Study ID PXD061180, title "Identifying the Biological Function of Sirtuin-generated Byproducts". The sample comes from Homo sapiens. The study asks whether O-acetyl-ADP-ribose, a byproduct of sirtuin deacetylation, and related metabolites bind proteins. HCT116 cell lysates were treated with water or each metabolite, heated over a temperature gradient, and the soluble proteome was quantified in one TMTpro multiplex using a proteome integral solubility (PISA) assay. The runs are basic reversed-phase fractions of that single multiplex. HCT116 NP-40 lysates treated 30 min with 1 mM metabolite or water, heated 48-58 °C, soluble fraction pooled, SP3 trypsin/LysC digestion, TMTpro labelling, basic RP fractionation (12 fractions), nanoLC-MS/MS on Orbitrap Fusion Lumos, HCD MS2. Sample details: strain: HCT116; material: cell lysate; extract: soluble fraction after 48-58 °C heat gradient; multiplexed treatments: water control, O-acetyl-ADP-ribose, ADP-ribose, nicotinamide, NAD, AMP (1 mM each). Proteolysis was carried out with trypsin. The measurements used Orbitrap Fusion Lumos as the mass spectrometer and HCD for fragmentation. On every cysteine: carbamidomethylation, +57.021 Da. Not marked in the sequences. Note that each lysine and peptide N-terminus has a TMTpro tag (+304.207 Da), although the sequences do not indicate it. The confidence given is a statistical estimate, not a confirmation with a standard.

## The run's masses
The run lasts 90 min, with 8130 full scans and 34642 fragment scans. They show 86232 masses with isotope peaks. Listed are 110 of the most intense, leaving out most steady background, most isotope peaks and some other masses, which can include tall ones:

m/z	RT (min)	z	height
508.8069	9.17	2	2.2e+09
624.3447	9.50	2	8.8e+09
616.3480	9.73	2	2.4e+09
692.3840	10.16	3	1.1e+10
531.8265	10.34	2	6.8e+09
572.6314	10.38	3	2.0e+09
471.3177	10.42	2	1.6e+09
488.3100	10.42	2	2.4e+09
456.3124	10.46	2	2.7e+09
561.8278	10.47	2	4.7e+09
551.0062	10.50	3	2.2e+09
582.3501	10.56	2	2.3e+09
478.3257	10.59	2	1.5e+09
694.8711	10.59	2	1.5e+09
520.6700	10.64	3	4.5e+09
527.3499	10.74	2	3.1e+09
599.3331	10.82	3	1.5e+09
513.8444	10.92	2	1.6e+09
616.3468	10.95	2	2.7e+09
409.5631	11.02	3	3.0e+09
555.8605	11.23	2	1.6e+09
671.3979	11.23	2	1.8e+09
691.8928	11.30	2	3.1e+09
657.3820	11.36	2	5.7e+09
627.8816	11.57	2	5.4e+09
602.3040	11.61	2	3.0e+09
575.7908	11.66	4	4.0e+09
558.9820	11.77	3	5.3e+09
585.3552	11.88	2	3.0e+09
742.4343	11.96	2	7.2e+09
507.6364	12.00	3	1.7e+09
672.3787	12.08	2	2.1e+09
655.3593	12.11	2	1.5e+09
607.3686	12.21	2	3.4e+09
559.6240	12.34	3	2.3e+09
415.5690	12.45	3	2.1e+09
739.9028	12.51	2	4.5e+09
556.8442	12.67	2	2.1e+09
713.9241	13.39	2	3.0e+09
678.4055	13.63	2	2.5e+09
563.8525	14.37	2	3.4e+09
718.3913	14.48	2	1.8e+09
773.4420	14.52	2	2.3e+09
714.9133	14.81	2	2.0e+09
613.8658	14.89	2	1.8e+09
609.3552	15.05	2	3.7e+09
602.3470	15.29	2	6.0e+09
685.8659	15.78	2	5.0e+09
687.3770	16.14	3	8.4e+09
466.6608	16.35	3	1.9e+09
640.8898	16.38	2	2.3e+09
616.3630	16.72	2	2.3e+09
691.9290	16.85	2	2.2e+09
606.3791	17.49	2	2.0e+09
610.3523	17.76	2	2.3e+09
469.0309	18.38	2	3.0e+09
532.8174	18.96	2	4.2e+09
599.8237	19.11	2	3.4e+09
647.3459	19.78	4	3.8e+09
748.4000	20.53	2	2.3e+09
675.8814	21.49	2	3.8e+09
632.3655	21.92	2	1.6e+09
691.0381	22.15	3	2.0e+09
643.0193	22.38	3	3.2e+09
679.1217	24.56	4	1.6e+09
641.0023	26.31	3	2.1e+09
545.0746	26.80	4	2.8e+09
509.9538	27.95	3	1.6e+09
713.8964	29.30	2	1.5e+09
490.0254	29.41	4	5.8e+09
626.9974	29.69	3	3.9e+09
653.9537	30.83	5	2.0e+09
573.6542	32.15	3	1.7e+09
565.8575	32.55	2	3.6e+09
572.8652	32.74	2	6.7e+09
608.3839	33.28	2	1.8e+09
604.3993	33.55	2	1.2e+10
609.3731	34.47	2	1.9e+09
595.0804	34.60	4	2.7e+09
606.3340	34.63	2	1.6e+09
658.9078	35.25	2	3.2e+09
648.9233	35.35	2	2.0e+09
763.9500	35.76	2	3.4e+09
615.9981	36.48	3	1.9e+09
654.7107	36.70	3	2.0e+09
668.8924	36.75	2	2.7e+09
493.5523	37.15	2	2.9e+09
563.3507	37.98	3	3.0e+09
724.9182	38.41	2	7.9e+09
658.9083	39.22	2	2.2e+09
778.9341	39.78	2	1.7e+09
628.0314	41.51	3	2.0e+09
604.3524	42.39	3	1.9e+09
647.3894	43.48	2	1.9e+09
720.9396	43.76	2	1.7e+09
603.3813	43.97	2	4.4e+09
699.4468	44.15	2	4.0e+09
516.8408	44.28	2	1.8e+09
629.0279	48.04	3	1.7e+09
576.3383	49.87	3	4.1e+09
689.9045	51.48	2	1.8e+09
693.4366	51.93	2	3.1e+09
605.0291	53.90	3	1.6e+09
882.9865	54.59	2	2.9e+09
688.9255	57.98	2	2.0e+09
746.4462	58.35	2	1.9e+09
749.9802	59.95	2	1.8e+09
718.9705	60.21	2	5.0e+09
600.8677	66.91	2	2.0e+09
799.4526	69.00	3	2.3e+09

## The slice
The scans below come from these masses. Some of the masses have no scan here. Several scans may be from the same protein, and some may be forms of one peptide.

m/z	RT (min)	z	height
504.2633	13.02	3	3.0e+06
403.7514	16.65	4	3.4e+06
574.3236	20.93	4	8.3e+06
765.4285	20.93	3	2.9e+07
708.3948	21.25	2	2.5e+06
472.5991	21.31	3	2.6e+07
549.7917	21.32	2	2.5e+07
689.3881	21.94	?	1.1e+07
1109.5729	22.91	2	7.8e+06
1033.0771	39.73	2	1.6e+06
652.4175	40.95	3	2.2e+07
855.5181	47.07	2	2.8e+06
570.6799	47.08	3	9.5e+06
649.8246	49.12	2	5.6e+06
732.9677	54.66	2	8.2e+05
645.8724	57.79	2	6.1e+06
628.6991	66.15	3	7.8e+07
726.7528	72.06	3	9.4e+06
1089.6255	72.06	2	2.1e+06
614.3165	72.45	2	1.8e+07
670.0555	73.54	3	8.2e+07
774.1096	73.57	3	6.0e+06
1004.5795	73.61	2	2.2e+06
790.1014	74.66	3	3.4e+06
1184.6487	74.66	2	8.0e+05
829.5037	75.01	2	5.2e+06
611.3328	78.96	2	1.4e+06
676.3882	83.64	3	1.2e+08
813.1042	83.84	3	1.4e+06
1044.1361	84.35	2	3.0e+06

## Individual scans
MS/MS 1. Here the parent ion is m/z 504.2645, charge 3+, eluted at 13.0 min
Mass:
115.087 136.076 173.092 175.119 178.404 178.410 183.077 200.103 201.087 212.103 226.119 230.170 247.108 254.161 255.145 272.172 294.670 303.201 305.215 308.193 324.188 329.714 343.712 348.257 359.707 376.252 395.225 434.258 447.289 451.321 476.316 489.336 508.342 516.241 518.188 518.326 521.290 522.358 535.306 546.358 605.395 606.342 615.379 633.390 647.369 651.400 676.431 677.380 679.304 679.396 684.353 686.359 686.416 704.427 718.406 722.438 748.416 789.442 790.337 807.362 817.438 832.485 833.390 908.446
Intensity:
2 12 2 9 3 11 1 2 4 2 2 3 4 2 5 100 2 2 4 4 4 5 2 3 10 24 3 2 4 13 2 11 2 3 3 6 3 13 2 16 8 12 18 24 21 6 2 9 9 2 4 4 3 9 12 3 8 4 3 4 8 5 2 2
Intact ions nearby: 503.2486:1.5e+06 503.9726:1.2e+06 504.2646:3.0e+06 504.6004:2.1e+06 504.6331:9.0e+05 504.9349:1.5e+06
Interpretation: ALGSAQYEDPR (confidence 99%)
Source protein: Death-inducer obliterator 1 (DIDO1, Q9BTC0)
Assigned peaks: 136.076 [immonium Y] | 175.119 [y1] | 200.103 [int AQ] | 254.161 [y2-H2O] | 255.145 [y2-NH3] | 272.172 [y2] | 305.215 [intact tag] | 348.257 [a1] | 376.252 [b1] | 489.336 [b2] | 516.241 [y4] | 546.358 [b3] | 605.395 [a4] | 615.379 [b4-H2O] | 633.390 [b4] | 676.431 [a5] | 679.304 [y5] | 686.416 [b5-H2O] | 704.427 [b5] | 790.337 [y6-NH3] | 807.362 [y6] | 832.485 [b6]

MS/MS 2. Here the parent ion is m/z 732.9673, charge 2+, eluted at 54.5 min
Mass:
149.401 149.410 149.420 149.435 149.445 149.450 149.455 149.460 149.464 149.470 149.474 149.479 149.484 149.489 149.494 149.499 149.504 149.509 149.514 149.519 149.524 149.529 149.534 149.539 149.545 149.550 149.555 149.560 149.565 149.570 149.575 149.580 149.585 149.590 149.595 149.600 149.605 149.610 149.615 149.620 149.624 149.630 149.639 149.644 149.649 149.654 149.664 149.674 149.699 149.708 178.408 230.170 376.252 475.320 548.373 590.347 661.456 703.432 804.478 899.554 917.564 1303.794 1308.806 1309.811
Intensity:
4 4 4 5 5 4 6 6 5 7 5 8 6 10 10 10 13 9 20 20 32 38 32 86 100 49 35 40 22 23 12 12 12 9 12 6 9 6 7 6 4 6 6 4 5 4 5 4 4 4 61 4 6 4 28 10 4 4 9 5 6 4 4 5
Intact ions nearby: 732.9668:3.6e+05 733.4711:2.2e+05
Interpretation: AVDLTLPK (confidence 80%)
Source protein: X-ray repair cross-complementing protein 6 (XRCC6, P12956), if the peptide is right
Assigned peaks: 376.252 [b1] | 475.320 [b2] | 548.373 [y2] | 590.347 [b3] | 661.456 [y3] | 703.432 [b4] | 804.478 [b5] | 899.554 [b6-H2O] | 917.564 [b6]

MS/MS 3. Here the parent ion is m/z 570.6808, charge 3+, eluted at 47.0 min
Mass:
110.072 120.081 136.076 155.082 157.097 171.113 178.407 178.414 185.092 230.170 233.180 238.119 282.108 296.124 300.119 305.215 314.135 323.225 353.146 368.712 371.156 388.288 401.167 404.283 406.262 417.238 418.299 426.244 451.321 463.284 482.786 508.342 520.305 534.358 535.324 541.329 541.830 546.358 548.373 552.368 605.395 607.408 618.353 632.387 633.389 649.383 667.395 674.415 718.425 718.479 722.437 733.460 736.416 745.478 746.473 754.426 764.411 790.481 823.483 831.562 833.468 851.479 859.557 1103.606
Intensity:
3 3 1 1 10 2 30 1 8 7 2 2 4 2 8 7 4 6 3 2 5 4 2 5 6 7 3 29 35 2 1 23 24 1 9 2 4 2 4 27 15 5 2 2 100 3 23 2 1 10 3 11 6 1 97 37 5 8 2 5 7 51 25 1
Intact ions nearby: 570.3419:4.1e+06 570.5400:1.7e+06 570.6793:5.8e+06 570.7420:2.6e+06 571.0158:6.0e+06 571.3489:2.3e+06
Interpretation: TGGLLLPSDTK (confidence 99%)
Source protein: X-ray repair cross-complementing protein 6 (XRCC6, P12956)
Assigned peaks: 157.097 [int PS-CO] | 171.113 [int GL] | 185.092 [int PS] | 282.108 [int PSD-H2O] | 300.119 [int PSD] | 305.215 [intact tag] | 368.712 [y4-H2O 2+] | 401.167 [int PSDT] | 406.262 [b1] | 417.238 [y5-H2O 2+] | 426.244 [y5 2+] | 451.321 [y1] | 463.284 [b2] | 482.786 [y6 2+] | 520.305 [b3] | 534.358 [y2-H2O] | 552.368 [y2] | 605.395 [a4] | 633.389 [b4] | 649.383 [y3-H2O] | 667.395 [y3] | 718.479 [a5] | 736.416 [y4-H2O] | 746.473 [b5] | 754.426 [y4] | 831.562 [a6] | 833.468 [y5-H2O] | 851.479 [y5] | 859.557 [b6]

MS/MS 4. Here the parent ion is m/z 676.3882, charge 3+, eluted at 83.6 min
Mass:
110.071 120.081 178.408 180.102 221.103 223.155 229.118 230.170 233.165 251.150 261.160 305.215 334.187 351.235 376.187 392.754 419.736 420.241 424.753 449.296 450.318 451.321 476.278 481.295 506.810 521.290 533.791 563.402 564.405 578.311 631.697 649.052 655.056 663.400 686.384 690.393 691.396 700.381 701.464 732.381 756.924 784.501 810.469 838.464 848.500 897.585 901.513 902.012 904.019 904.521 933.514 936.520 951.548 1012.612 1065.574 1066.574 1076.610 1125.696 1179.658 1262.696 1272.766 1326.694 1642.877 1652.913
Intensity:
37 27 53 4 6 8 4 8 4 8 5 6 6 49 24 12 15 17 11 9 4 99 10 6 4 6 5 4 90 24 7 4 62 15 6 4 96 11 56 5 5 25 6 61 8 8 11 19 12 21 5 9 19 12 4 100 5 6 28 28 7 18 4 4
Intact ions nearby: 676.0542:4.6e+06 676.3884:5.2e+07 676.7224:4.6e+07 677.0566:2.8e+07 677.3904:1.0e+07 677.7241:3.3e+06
Interpretation: DTGIFLDLM[Oxidation]HLK (confidence 99%)
Source protein: X-ray repair cross-complementing protein 6 (XRCC6, P12956)
Assigned peaks: 110.071 [immonium H] | 120.081 [immonium F] | 223.155 [int HL-CO] | 229.118 [int LD] | 233.165 [int IF-CO] | 251.150 [int HL] | 261.160 [int IF] | 305.215 [intact tag] | 351.235 [y3 2+] | 376.187 [int FLD] | 392.754 [y4-CH4SO 2+] | 420.241 [b1] | 424.753 [y4 2+] | 449.296 [y5-CH4SO 2+] | 451.321 [y1] | 481.295 [y5 2+] | 521.290 [b2] | 564.405 [y2] | 578.311 [b3] | 655.056 [p-CH4SO 3+] | 663.400 [a4] | 691.396 [b4] | 701.464 [y3] | 732.381 [b10 2+] | 784.501 [y4-CH4SO] | 810.469 [a5] | 838.464 [b5] | 848.500 [y4] | 897.585 [y5-CH4SO] | 951.548 [b6] | 1012.612 [y6-CH4SO] | 1066.574 [b7] | 1076.610 [y6] | 1125.696 [y7-CH4SO] | 1179.658 [b8] | 1262.696 [b9-CH4SO] | 1272.766 [y8-CH4SO] | 1326.694 [b9]

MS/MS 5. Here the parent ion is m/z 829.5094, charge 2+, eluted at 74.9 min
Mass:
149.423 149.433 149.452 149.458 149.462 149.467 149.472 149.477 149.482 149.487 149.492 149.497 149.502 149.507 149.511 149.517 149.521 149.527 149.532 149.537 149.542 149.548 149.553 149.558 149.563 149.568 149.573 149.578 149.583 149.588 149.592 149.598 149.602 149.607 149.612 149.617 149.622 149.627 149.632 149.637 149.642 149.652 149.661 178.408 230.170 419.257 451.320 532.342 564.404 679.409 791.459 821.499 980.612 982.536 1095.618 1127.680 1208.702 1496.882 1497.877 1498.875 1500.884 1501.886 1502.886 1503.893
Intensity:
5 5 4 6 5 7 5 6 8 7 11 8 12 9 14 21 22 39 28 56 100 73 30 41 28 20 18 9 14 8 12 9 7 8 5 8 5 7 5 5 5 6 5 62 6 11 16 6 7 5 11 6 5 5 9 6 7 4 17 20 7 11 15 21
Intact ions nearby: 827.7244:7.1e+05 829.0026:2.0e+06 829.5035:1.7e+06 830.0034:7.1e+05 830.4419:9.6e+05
Interpretation: NIFSNTLLK (confidence 90%)
Source protein: WD repeat-containing protein 62 (WDR62, O43379)
Assigned peaks: 419.257 [b1] | 451.320 [y1] | 532.342 [b2] | 564.404 [y2] | 679.409 [b3]

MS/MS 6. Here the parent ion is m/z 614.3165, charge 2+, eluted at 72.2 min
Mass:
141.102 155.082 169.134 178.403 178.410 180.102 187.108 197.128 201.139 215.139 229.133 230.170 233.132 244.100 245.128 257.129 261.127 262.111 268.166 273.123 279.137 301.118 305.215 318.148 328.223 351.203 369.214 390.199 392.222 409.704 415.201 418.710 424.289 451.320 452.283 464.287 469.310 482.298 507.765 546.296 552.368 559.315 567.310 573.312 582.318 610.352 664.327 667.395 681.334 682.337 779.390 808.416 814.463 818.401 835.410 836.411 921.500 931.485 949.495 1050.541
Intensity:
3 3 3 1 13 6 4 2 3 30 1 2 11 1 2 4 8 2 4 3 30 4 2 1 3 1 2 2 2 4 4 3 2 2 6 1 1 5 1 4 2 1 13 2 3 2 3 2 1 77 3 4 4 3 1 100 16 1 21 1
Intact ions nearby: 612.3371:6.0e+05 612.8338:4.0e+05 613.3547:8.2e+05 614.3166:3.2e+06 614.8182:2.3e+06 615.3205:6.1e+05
Interpretation: FDDPGLM[Oxidation]L (confidence 99%)
Source protein: X-ray repair cross-complementing protein 6 (XRCC6, P12956)
Assigned peaks: 155.082 [int PG] | 215.139 [y2-CH4SO] | 261.127 [y2-H2O] | 268.166 [int PGL] | 279.137 [y2] | 305.215 [intact tag] | 318.148 [int GLM[Oxidation]] | 328.223 [y3-CH4SO] | 392.222 [y3] | 415.201 [int PGLM[Oxidation]] | 424.289 [a1] | 452.283 [b1] | 482.298 [y5-CH4SO] | 546.296 [y5] | 567.310 [b2] | 582.318 [p-CH4SO 2+] | 664.327 [b3-H2O] | 682.337 [b3] | 779.390 [b4] | 808.416 [a5] | 818.401 [b5-H2O] | 836.411 [b5] | 921.500 [a6] | 931.485 [b6-H2O] | 949.495 [b6]

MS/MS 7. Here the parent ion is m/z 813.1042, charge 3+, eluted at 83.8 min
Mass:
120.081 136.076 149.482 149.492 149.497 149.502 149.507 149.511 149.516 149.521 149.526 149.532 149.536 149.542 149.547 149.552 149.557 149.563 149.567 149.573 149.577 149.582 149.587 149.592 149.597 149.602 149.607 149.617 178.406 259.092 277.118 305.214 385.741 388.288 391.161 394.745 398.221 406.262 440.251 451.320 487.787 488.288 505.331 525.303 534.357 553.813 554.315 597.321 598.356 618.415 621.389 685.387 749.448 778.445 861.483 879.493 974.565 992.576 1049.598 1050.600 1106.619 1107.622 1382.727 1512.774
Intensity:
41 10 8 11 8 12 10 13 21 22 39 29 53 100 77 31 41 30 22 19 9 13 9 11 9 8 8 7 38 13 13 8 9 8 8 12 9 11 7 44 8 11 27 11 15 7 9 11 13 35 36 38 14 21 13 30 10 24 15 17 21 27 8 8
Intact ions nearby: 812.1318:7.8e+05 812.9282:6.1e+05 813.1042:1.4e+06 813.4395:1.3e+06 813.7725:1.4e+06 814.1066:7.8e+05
Interpretation: TVLCTLGGFEELQSM[Oxidation]K (confidence 99%)
Source protein: Striatin-interacting protein 1 (STRIP1, Q5VSL9)
Assigned peaks: 120.081 [immonium F] | 305.214 [intact tag] | 391.161 [int GGFE] | 398.221 [y4-H2O 2+] | 406.262 [b1] | 451.320 [y1] | 505.331 [b2] | 534.357 [y2-CH4SO] | 598.356 [y2] | 618.415 [b3] | 621.389 [y3-CH4SO] | 685.387 [y3] | 749.448 [y4-CH4SO] | 778.445 [b4] | 861.483 [b5-H2O] | 879.493 [b5] | 974.565 [b6-H2O] | 992.576 [b6] | 1049.598 [b7] | 1050.600 [b7 iso1] | 1106.619 [b8] | 1107.622 [b8 iso1] | 1382.727 [b10]

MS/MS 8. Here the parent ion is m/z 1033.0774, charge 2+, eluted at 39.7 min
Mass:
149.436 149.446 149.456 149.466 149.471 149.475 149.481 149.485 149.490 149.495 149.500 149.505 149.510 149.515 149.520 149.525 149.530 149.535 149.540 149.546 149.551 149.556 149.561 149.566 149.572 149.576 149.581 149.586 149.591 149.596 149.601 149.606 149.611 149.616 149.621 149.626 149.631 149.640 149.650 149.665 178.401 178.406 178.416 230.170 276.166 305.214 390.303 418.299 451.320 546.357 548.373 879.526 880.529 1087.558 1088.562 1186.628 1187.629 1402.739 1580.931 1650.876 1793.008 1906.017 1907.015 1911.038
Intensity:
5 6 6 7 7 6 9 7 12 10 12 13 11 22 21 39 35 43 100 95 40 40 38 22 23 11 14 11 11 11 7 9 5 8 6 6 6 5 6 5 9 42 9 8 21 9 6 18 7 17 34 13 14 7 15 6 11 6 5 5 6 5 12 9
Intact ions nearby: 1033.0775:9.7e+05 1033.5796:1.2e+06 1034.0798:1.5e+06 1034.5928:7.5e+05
Interpretation: LQPEEADVPAYPK (confidence 90%)
Source protein: Death-inducer obliterator 1 (DIDO1, Q9BTC0)
Assigned peaks: 305.214 [intact tag] | 390.303 [a1] | 418.299 [b1] | 451.320 [y1] | 546.357 [b2] | 548.373 [y2] | 879.526 [y5] | 880.529 [y5 iso1] | 1087.558 [b7] | 1186.628 [b8]

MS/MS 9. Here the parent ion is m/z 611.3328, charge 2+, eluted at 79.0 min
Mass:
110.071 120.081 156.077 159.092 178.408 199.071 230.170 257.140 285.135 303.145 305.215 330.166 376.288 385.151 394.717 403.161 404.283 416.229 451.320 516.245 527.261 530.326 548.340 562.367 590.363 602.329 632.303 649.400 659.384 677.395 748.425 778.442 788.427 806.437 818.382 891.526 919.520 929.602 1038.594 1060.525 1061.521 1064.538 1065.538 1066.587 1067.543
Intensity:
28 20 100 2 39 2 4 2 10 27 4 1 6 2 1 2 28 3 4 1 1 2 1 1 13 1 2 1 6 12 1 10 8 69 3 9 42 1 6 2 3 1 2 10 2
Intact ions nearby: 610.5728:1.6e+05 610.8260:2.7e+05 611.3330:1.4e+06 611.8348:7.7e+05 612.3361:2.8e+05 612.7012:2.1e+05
Interpretation: VWSELFH (confidence 99%)
Source protein: WD repeat-containing protein 62 (WDR62, O43379)
Assigned peaks: 110.071 [immonium H] | 120.081 [immonium F] | 156.077 [y1] | 159.092 [immonium W] | 285.135 [y2-H2O] | 303.145 [y2] | 305.215 [intact tag] | 330.166 [int SEL] | 376.288 [a1] | 385.151 [int WSE-H2O] | 403.161 [int WSE] | 404.283 [b1] | 416.229 [y3] | 516.245 [int WSEL] | 527.261 [y4-H2O] | 562.367 [a2] | 590.363 [b2] | 602.329 [p-H2O 2+] | 632.303 [y5] | 649.400 [a3] | 659.384 [b3-H2O] | 677.395 [b3] | 778.442 [a4] | 788.427 [b4-H2O] | 806.437 [b4] | 818.382 [y6] | 891.526 [a5] | 919.520 [b5] | 1038.594 [a6] | 1066.587 [b6]

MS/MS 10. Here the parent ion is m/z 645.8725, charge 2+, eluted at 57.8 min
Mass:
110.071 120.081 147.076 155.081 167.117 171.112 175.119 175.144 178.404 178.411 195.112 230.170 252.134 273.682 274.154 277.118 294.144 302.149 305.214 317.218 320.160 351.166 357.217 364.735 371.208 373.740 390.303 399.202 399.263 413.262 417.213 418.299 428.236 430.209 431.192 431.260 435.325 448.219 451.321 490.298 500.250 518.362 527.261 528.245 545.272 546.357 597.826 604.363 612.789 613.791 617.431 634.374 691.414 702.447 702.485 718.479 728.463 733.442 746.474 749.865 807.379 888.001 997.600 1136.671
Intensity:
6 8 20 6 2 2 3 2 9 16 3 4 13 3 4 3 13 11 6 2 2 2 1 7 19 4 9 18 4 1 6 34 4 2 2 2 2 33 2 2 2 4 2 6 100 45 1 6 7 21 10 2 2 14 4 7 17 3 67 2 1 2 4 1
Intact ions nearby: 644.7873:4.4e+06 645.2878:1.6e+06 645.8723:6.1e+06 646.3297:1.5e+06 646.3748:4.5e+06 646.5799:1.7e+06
Interpretation: IQVTPPGFQ (confidence 99%)
Source protein: X-ray repair cross-complementing protein 6 (XRCC6, P12956)
Assigned peaks: 120.081 [immonium F] | 147.076 [y1] | 155.081 [int PG] | 167.117 [int PP-CO] | 195.112 [int PP] | 252.134 [int PPG] | 277.118 [y2-NH3] | 294.144 [y2] | 302.149 [int PGF] | 305.214 [intact tag] | 351.166 [y3] | 390.303 [a1] | 399.202 [int PPGF] | 418.299 [b1] | 430.209 [y4-H2O] | 431.192 [y4-NH3] | 448.219 [y4] | 518.362 [a2] | 528.245 [y5-NH3] | 545.272 [y5] | 546.357 [b2] | 617.431 [a3] | 718.479 [a4] | 728.463 [b4-H2O] | 746.474 [b4] | 997.600 [b7]

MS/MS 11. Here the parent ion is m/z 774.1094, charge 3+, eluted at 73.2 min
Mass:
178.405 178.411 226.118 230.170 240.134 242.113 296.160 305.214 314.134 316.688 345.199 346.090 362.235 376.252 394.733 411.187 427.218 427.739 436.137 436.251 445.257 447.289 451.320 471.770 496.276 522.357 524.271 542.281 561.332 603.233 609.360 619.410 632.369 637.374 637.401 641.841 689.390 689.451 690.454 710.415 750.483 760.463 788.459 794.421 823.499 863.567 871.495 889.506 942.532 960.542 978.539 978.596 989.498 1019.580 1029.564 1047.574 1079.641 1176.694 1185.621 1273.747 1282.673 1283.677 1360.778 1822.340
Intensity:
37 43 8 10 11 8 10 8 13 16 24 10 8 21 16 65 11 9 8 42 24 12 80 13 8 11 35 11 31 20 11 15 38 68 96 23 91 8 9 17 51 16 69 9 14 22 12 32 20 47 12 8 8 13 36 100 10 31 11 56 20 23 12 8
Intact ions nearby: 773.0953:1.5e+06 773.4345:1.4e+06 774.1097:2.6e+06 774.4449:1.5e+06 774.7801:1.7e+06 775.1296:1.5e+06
Interpretation: AANAGVTASPPTDLIWK (confidence 99%)
Source protein: Lamin-B1 (LMNB1, P20700)
Assigned peaks: 296.160 [int PPT] | 305.214 [intact tag] | 314.134 [int PTD] | 376.252 [b1] | 411.187 [int PPTD] | 427.218 [int PTDL] | 447.289 [b2] | 451.320 [y1] | 524.271 [int PPTDL] | 561.332 [b3] | 632.369 [b4] | 637.374 [y8 2+] | 637.401 [y2] | 689.390 [b5] | 750.483 [y3] | 760.463 [a6] | 788.459 [b6] | 863.567 [y4] | 871.495 [b7-H2O] | 889.506 [b7] | 942.532 [b8-H2O] | 960.542 [b8] | 978.596 [y5] | 1019.580 [a9] | 1029.564 [b9-H2O] | 1047.574 [b9] | 1079.641 [y6] | 1176.694 [y7] | 1273.747 [y8] | 1360.778 [y9]

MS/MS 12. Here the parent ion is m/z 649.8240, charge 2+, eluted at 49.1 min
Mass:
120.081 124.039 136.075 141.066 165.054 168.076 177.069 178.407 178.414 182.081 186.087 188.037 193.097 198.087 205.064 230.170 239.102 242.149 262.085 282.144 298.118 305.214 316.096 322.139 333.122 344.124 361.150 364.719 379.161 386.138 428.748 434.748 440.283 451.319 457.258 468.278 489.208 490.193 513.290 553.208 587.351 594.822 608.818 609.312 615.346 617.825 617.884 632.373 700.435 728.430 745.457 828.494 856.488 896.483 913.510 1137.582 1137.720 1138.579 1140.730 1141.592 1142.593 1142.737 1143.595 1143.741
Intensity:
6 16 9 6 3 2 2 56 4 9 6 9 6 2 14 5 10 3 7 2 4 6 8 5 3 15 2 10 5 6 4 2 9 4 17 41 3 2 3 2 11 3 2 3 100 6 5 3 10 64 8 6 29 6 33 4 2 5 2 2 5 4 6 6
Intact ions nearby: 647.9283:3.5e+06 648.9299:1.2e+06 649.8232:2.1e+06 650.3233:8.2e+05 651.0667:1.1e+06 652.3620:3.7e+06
Interpretation: YFLQGM[Oxidation]GY (confidence 99%)
Source protein: Protein NDRG3 (NDRG3, Q9UGV2) (or a close relative)
Assigned peaks: 120.081 [immonium F] | 136.075 [immonium Y] | 177.069 [int GM[Oxidation]-CO] | 182.081 [y1] | 186.087 [int QG] | 205.064 [int GM[Oxidation]] | 239.102 [y2] | 242.149 [int LQ] | 262.085 [int GM[Oxidation]G] | 305.214 [intact tag] | 322.139 [y3-CH4SO] | 333.122 [int QGM[Oxidation]] | 379.161 [y4-CH4SO] | 386.138 [y3] | 440.283 [a1] | 468.278 [b1] | 587.351 [a2] | 615.346 [b2] | 617.825 [p-CH4SO 2+] | 700.435 [a3] | 728.430 [b3] | 828.494 [a4] | 856.488 [b4] | 896.483 [b5-NH3] | 913.510 [b5]

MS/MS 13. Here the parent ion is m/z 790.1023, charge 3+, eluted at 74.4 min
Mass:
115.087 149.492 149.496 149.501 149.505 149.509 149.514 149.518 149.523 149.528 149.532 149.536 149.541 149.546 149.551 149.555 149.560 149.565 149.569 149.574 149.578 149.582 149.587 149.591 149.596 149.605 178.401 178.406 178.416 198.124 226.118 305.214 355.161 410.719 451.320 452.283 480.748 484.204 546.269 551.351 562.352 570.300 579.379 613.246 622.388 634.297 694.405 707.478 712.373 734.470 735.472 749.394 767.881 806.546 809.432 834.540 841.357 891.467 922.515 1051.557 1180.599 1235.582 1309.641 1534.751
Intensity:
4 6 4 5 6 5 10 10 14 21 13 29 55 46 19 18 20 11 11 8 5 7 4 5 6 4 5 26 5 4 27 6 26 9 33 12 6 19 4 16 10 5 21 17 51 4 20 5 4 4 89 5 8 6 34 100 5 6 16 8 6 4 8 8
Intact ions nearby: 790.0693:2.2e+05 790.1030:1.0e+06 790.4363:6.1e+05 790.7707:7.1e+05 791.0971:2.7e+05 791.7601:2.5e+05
Interpretation: FVALVPQEEELDDQK (confidence 99%)
Source protein: X-ray repair cross-complementing protein 6 (XRCC6, P12956)
Assigned peaks: 198.124 [int PQ-CO] | 226.118 [int PQ] | 305.214 [intact tag] | 355.161 [int PQE] | 451.320 [y1] | 452.283 [b1] | 484.204 [int PQEE] | 551.351 [b2] | 562.352 [y2-NH3] | 579.379 [y2] | 613.246 [int PQEEE] | 622.388 [b3] | 694.405 [y3] | 707.478 [a4] | 735.472 [b4] | 767.881 [y10 2+] | 806.546 [a5] | 809.432 [y4] | 834.540 [b5] | 922.515 [y5] | 1051.557 [y6] | 1180.599 [y7] | 1309.641 [y8] | 1534.751 [y10]

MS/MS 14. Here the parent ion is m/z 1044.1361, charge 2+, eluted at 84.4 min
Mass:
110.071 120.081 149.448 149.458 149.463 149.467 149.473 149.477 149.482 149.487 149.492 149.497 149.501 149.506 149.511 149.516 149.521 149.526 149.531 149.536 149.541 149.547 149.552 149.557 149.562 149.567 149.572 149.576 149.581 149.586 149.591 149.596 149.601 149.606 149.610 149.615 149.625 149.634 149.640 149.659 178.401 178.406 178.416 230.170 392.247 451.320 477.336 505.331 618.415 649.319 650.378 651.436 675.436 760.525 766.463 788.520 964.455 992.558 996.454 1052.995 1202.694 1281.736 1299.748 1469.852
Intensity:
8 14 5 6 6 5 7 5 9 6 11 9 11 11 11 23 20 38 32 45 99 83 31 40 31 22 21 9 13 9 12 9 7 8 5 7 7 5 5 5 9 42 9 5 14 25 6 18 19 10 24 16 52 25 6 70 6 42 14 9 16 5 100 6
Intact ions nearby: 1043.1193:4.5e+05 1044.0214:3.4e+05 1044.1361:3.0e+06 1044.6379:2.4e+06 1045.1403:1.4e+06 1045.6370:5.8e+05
Interpretation: SILGLPPLPEDSIK (confidence 99%)
Source protein: Striatin-interacting protein 1 (STRIP1, Q5VSL9)
Assigned peaks: 392.247 [b1] | 451.320 [y1] | 477.336 [a2] | 505.331 [b2] | 618.415 [b3] | 649.319 [int PPLPED] | 650.378 [y9 2+] | 651.436 [y3] | 675.436 [b4] | 760.525 [a5] | 766.463 [y4] | 788.520 [b5] | 992.558 [y6] | 1202.694 [y8] | 1281.736 [y9-H2O] | 1299.748 [y9] | 1469.852 [y11]

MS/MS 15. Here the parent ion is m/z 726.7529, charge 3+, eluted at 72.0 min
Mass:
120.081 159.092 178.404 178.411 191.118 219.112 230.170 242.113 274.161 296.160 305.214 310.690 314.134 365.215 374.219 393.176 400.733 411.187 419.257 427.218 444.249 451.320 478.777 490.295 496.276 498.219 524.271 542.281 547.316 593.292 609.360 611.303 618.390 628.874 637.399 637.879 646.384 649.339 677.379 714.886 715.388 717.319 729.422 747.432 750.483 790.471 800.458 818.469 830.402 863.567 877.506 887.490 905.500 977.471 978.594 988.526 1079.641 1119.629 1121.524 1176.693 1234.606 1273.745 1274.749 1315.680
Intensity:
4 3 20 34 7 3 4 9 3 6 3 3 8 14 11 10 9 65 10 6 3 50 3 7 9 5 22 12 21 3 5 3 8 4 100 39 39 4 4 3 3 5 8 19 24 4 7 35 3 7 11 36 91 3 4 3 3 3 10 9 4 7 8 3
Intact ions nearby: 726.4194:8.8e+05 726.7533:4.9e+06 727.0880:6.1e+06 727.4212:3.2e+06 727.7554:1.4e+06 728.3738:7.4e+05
Against scan 11, the neutral mass is about 142.07 Da lighter. The peaks in common include scan 11's y1, y2, y3, y4, y5, y6, y7 and y8. Shifted by that mass: scan 11's b3 to 419.257 (b1 here), b4 to 490.295 (b2 here), b5 to 547.316 (b3 here), b6 to 646.384 (b4 here), b7 to 747.432 (b5 here).
Interpretation: NAGVTASPPTDLIWK (confidence 99%)
Source protein: Lamin-B1 (LMNB1, P20700)
Assigned peaks: 159.092 [immonium W] | 296.160 [int PPT] | 305.214 [intact tag] | 310.690 [y2-NH3 2+] | 314.134 [int PTD] | 411.187 [int PPTD] | 419.257 [b1] | 427.218 [int PTDL] | 451.320 [y1] | 490.295 [b2] | 524.271 [int PPTDL] | 547.316 [b3] | 618.390 [a4] | 637.399 [y2] | 646.384 [b4] | 729.422 [b5-H2O] | 747.432 [b5] | 750.483 [y3] | 790.471 [a6] | 800.458 [b6-H2O] | 818.469 [b6] | 863.567 [y4] | 877.506 [a7] | 887.490 [b7-H2O] | 905.500 [b7] | 978.594 [y5] | 1079.641 [y6] | 1176.693 [y7] | 1273.745 [y8] | 1274.749 [y8 iso1] | 1315.680 [b11]

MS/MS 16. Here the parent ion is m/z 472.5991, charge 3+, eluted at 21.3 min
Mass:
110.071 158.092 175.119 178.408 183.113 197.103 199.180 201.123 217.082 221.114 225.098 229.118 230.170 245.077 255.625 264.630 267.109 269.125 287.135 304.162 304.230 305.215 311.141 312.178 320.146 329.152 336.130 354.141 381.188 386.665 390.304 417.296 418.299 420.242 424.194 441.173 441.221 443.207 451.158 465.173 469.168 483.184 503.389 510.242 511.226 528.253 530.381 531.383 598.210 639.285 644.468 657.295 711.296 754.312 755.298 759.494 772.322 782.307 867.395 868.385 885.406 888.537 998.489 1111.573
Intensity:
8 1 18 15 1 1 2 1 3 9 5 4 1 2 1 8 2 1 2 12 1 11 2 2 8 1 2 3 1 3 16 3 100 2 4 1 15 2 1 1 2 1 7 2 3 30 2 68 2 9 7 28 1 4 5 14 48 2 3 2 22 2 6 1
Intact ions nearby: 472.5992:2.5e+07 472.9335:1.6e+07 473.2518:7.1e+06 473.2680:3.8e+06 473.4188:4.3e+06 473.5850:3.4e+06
Interpretation: LILDESHER (confidence 99%)
Source protein: U6 snRNA-associated Sm-like protein LSm8 (LSM8, O95777)
Assigned peaks: 110.071 [immonium H] | 158.092 [y1-NH3] | 175.119 [y1] | 197.103 [int SH-CO] | 201.123 [int LD-CO] | 217.082 [int ES] | 221.114 [y3 2+] | 225.098 [int SH] | 229.118 [int LD] | 245.077 [int DE] | 255.625 [y4-H2O 2+] | 264.630 [y4 2+] | 267.109 [int HE] | 287.135 [y2-NH3] | 304.162 [y2] | 305.215 [intact tag] | 320.146 [y5-H2O 2+] | 329.152 [y5 2+] | 336.130 [int ESH-H2O] | 354.141 [int ESH] | 386.665 [y6 2+] | 390.304 [a1] | 418.299 [b1] | 424.194 [y3-NH3] | 441.221 [y3] | 443.207 [y7 2+] | 469.168 [int DESH] | 483.184 [int ESHE] | 503.389 [a2] | 510.242 [y4-H2O] | 511.226 [y4-NH3] | 528.253 [y4] | 531.383 [b2] | 639.285 [y5-H2O] | 644.468 [b3] | 657.295 [y5] | 754.312 [y6-H2O] | 755.298 [y6-NH3] | 759.494 [b4] | 772.322 [y6] | 867.395 [y7-H2O] | 868.385 [y7-NH3] | 885.406 [y7] | 888.537 [b5] | 998.489 [y8]

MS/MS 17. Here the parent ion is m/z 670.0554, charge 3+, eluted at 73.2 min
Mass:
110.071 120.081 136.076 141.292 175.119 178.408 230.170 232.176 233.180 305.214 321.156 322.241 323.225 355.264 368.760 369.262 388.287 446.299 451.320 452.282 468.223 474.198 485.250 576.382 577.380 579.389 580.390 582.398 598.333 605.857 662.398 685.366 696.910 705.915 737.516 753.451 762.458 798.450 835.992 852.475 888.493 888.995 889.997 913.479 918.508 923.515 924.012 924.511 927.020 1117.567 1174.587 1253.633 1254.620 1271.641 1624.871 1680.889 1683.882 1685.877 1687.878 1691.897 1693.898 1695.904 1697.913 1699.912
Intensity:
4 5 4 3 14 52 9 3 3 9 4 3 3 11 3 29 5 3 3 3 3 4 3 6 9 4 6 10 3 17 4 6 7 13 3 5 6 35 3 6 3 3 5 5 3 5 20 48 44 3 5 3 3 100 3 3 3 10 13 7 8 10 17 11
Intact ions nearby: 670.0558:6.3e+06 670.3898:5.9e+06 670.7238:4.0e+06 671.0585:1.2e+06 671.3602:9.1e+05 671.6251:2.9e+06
Interpretation: KPGGFDISLFYR (confidence 99%)
Source protein: X-ray repair cross-complementing protein 6 (XRCC6, P12956)
Assigned peaks: 120.081 [immonium F] | 136.076 [immonium Y] | 175.119 [y1] | 305.214 [intact tag] | 321.156 [y2-NH3] | 369.262 [b1 2+] | 446.299 [b3 2+] | 468.223 [y3-NH3] | 474.198 [int PGGFD] | 485.250 [y3] | 598.333 [y4] | 605.857 [b6 2+] | 662.398 [b7 2+] | 685.366 [y5] | 696.910 [b8-H2O 2+] | 705.915 [b8 2+] | 737.516 [b1] | 753.451 [b9-H2O 2+] | 762.458 [b9 2+] | 798.450 [y6] | 835.992 [b10 2+] | 913.479 [y7] | 1117.567 [y9] | 1174.587 [y10] | 1253.633 [y11-H2O] | 1254.620 [y11-NH3] | 1271.641 [y11]

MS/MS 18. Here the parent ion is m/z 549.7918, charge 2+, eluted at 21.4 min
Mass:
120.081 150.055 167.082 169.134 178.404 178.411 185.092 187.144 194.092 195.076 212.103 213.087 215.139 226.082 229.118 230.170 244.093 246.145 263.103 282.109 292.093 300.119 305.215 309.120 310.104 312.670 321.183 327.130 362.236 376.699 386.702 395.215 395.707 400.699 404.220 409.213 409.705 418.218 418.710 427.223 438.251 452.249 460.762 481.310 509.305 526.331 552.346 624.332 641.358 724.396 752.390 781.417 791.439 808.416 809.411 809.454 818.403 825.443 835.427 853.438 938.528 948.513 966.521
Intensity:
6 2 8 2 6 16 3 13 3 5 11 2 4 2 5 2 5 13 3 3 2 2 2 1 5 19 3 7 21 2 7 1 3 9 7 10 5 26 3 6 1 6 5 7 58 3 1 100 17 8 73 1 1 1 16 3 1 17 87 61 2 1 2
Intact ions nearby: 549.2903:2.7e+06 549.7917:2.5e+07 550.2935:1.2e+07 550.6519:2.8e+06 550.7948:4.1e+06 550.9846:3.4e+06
Interpretation: GFDQTIN (confidence 99%)
Source protein: U6 snRNA-associated Sm-like protein LSm8 (LSM8, O95777)
Assigned peaks: 120.081 [immonium F] | 187.144 [int TI-CO] | 215.139 [int TI] | 229.118 [y2-NH3] | 244.093 [int DQ] | 246.145 [y2] | 263.103 [int FD] | 305.215 [intact tag] | 362.236 [b1] | 481.310 [a2] | 509.305 [b2] | 624.332 [b3] | 724.396 [a4] | 752.390 [b4] | 825.443 [a5] | 835.427 [b5-H2O] | 853.438 [b5] | 938.528 [a6] | 948.513 [b6-H2O] | 966.521 [b6]

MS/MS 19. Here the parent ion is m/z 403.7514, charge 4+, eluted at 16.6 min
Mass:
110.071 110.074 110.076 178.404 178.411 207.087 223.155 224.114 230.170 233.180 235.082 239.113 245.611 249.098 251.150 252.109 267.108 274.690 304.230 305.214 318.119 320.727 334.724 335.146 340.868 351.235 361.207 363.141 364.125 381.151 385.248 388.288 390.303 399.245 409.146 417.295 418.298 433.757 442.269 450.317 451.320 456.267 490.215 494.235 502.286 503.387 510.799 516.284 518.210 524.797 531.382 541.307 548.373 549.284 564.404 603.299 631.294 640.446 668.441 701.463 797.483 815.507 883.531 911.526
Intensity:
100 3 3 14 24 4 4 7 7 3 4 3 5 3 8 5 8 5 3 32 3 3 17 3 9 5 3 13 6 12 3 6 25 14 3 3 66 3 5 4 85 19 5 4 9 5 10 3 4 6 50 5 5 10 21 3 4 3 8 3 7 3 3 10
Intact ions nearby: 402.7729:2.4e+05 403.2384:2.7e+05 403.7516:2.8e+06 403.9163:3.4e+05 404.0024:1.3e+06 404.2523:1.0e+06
Interpretation: LLHENHLK (confidence 99%)
Source protein: Anoctamin-6 (ANO6, Q4KMQ2)
Assigned peaks: 110.071 [immonium H] | 223.155 [int LH-CO] | 224.114 [int NH-CO] | 239.113 [int HE-CO] | 249.098 [int HE-H2O] | 251.150 [int LH] | 252.109 [int NH] | 267.108 [int HE] | 305.214 [intact tag] | 334.724 [b3 2+] | 351.235 [y3 2+] | 361.207 [y6 3+] | 363.141 [int HEN-H2O] | 381.151 [int HEN] | 390.303 [a1] | 399.245 [b4 2+] | 418.298 [b1] | 451.320 [y1] | 456.267 [b5 2+] | 494.235 [int LHEN] | 503.387 [a2] | 516.284 [b6-NH3 2+] | 518.210 [int HENH] | 524.797 [b6 2+] | 531.382 [b2] | 541.307 [y6 2+] | 564.404 [y2] | 640.446 [a3] | 668.441 [b3] | 701.463 [y3] | 797.483 [b4] | 815.507 [y4] | 883.531 [a5] | 911.526 [b5]

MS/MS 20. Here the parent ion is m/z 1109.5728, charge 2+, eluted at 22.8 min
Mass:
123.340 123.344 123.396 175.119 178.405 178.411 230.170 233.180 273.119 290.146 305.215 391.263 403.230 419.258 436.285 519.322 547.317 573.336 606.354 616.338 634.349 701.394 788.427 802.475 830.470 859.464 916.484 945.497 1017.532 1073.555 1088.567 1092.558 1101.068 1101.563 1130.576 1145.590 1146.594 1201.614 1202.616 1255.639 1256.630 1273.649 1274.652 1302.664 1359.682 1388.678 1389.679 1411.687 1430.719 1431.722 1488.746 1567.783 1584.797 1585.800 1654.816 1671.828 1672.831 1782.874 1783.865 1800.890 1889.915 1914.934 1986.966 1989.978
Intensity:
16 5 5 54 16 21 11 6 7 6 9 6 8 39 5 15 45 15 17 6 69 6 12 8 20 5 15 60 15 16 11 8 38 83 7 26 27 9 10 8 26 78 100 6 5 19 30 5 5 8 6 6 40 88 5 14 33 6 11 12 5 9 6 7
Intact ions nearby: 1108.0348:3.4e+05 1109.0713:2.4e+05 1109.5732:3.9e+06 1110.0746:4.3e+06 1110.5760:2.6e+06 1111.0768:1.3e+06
Interpretation: NQSPVDQGATGASQGLLDR (confidence 99%)
Source protein: Syndecan-1 (SDC1, P18827)
Assigned peaks: 175.119 [y1] | 273.119 [y2-NH3] | 290.146 [y2] | 305.215 [intact tag] | 391.263 [a1] | 403.230 [y3] | 419.258 [b1] | 519.322 [a2] | 547.317 [b2] | 573.336 [y5] | 606.354 [a3] | 616.338 [b3-H2O] | 634.349 [b3] | 701.394 [y6] | 788.427 [y7] | 802.475 [a5] | 830.470 [b5] | 859.464 [y8] | 916.484 [y9] | 945.497 [b6] | 1017.532 [y10] | 1073.555 [b7] | 1088.567 [y11] | 1101.068 [p-NH3 2+] | 1101.563 [p-NH3 2+ iso1] | 1130.576 [b8] | 1145.590 [y12] | 1146.594 [y12 iso1] | 1201.614 [b9] | 1202.616 [b9 iso1] | 1255.639 [y13-H2O] | 1256.630 [y13-NH3] | 1273.649 [y13] | 1274.652 [y13 iso1] | 1302.664 [b10] | 1359.682 [b11] | 1388.678 [y14] | 1389.679 [y14 iso1] | 1430.719 [b12] | 1431.722 [b12 iso1] | 1567.783 [y16-NH3] | 1584.797 [y16] | 1654.816 [y17-NH3] | 1671.828 [y17] | 1782.874 [y18-NH3] | 1783.865 [y18-NH3 iso1]

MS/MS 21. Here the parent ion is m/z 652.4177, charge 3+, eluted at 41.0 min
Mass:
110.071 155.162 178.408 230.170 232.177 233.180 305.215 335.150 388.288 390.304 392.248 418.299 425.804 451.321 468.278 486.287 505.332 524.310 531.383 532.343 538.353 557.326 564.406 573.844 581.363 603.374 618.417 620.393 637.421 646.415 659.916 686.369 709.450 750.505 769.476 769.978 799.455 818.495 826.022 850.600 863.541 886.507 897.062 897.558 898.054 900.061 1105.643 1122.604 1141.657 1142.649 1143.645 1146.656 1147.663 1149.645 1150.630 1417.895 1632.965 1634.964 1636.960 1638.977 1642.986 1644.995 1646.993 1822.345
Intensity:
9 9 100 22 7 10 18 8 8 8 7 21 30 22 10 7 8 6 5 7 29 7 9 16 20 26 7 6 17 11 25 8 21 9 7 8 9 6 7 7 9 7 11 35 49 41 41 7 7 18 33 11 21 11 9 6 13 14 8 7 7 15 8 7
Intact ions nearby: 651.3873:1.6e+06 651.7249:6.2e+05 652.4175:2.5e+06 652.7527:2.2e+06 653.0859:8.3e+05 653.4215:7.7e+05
Interpretation: LKPEELVSK (confidence 99%)
Source protein: Death-inducer obliterator 1 (DIDO1, Q9BTC0)
Assigned peaks: 305.215 [intact tag] | 390.304 [a1] | 418.299 [b1] | 425.804 [b2 2+] | 451.321 [y1] | 538.353 [y2] | 603.374 [b5 2+] | 620.393 [y3-NH3] | 637.421 [y3] | 646.415 [p-H2O 3+] | 659.916 [b6 2+] | 709.450 [b7 2+] | 750.505 [y4] | 769.476 [y8 2+] | 769.978 [y8 2+ iso1] | 850.600 [b2] | 1105.643 [y7] | 1417.895 [b7]

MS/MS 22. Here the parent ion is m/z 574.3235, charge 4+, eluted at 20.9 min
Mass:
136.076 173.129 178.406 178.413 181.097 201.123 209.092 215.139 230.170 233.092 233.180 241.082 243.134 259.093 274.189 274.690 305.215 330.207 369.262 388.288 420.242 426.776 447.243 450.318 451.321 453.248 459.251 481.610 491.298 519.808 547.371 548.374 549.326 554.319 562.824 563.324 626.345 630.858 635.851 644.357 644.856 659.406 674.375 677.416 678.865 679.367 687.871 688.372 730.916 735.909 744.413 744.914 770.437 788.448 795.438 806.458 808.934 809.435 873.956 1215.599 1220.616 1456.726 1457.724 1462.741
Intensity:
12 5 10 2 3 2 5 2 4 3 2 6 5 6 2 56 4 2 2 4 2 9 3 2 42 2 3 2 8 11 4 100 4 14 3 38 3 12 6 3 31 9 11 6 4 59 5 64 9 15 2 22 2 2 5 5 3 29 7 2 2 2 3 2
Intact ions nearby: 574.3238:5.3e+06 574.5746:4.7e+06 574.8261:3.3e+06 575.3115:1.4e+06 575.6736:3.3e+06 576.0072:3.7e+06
Interpretation: KDEGSYSLEEPK (confidence 99%)
Source protein: Syndecan-1 (SDC1, P18827)
Assigned peaks: 136.076 [immonium Y] | 173.129 [int SL-CO] | 201.123 [int SL] | 215.139 [int LE-CO] | 241.082 [int EE-H2O] | 243.134 [int LE] | 259.093 [int EE] | 274.690 [y2 2+] | 305.215 [intact tag] | 330.207 [y3-H2O 2+] | 369.262 [b1 2+] | 426.776 [b2 2+] | 451.321 [y1] | 491.298 [b3 2+] | 519.808 [b4 2+] | 548.374 [y2] | 554.319 [b5-H2O 2+] | 563.324 [b5 2+] | 635.851 [b6-H2O 2+] | 644.856 [b6 2+] | 659.406 [y3-H2O] | 677.416 [y3] | 679.367 [b7-H2O 2+] | 688.372 [b7 2+] | 735.909 [b8-H2O 2+] | 744.914 [b8 2+] | 788.448 [y4-H2O] | 806.458 [y4] | 809.435 [b9 2+] | 873.956 [b10 2+]

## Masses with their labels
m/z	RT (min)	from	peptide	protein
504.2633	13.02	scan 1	ALGSAQYEDPR	DIDO1
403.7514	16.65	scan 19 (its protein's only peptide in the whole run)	LLHENHLK	ANO6 (rests on one peptide)
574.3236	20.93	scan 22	KDEGSYSLEEPK	SDC1
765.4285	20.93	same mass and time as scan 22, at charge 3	KDEGSYSLEEPK	SDC1
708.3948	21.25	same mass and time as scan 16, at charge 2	LILDESHER	LSM8
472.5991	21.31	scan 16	LILDESHER	LSM8
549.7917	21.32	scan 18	GFDQTIN	LSM8
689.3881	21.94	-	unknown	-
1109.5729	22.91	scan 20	NQSPVDQGATGASQGLLDR	SDC1
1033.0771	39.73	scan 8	LQPEEADVPAYPK	DIDO1
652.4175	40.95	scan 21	LKPEELVSK	DIDO1
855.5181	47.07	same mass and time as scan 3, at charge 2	TGGLLLPSDTK	XRCC6
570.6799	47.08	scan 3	TGGLLLPSDTK	XRCC6
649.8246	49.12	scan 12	YFLQGM[Oxidation]GY	NDRG3 (or a close relative)
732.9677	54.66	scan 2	AVDLTLPK (uncertain)	XRCC6, if the peptide is right
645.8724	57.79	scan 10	IQVTPPGFQ	XRCC6
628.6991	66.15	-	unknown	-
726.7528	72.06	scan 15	NAGVTASPPTDLIWK	LMNB1
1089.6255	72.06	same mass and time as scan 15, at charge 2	NAGVTASPPTDLIWK	LMNB1
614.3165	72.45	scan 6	FDDPGLM[Oxidation]L	XRCC6
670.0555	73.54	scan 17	KPGGFDISLFYR	XRCC6
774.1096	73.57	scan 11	AANAGVTASPPTDLIWK	LMNB1
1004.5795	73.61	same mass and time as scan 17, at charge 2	KPGGFDISLFYR	XRCC6
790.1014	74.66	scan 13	FVALVPQEEELDDQK	XRCC6
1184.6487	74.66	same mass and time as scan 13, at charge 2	FVALVPQEEELDDQK	XRCC6
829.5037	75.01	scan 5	NIFSNTLLK	WDR62
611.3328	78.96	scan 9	VWSELFH	WDR62
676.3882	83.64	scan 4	DTGIFLDLM[Oxidation]HLK	XRCC6
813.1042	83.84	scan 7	TVLCTLGGFEELQSM[Oxidation]K	STRIP1
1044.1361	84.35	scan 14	SILGLPPLPEDSIK	STRIP1

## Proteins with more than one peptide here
- Scans 1, 8 and 21: 3 peptides of Death-inducer obliterator 1 (DIDO1, Q9BTC0). These scans cover residues 757-765, 1218-1230 and 1694-1704 of its 2240 residues.
- Scans 3, 4, 6, 10, 13 and 17: 6 peptides of X-ray repair cross-complementing protein 6 (XRCC6, P12956). These scans cover residues 195-218, 307-317, 340-347 and 410-433 of its 609 residues. Scan 2 may belong here too.
- Scans 5 and 9: 2 peptides of WD repeat-containing protein 62 (WDR62, O43379). These scans cover residues 397-403 and 453-461 of its 1518 residues.
- Scans 7 and 14: 2 peptides of Striatin-interacting protein 1 (STRIP1, Q5VSL9). These scans cover residues 293-308 and 313-326 of its 837 residues.
- Scans 11 and 15: 2 peptides of Lamin-B1 (LMNB1, P20700). These scans cover residues 500-516 of its 586 residues.
- Scans 16 and 18: 2 peptides of U6 snRNA-associated Sm-like protein LSm8 (LSM8, O95777). These scans cover residues 29-44 of its 96 residues.
- Scans 20 and 22: 2 peptides of Syndecan-1 (SDC1, P18827). These scans cover residues 231-249 and 281-292 of its 310 residues.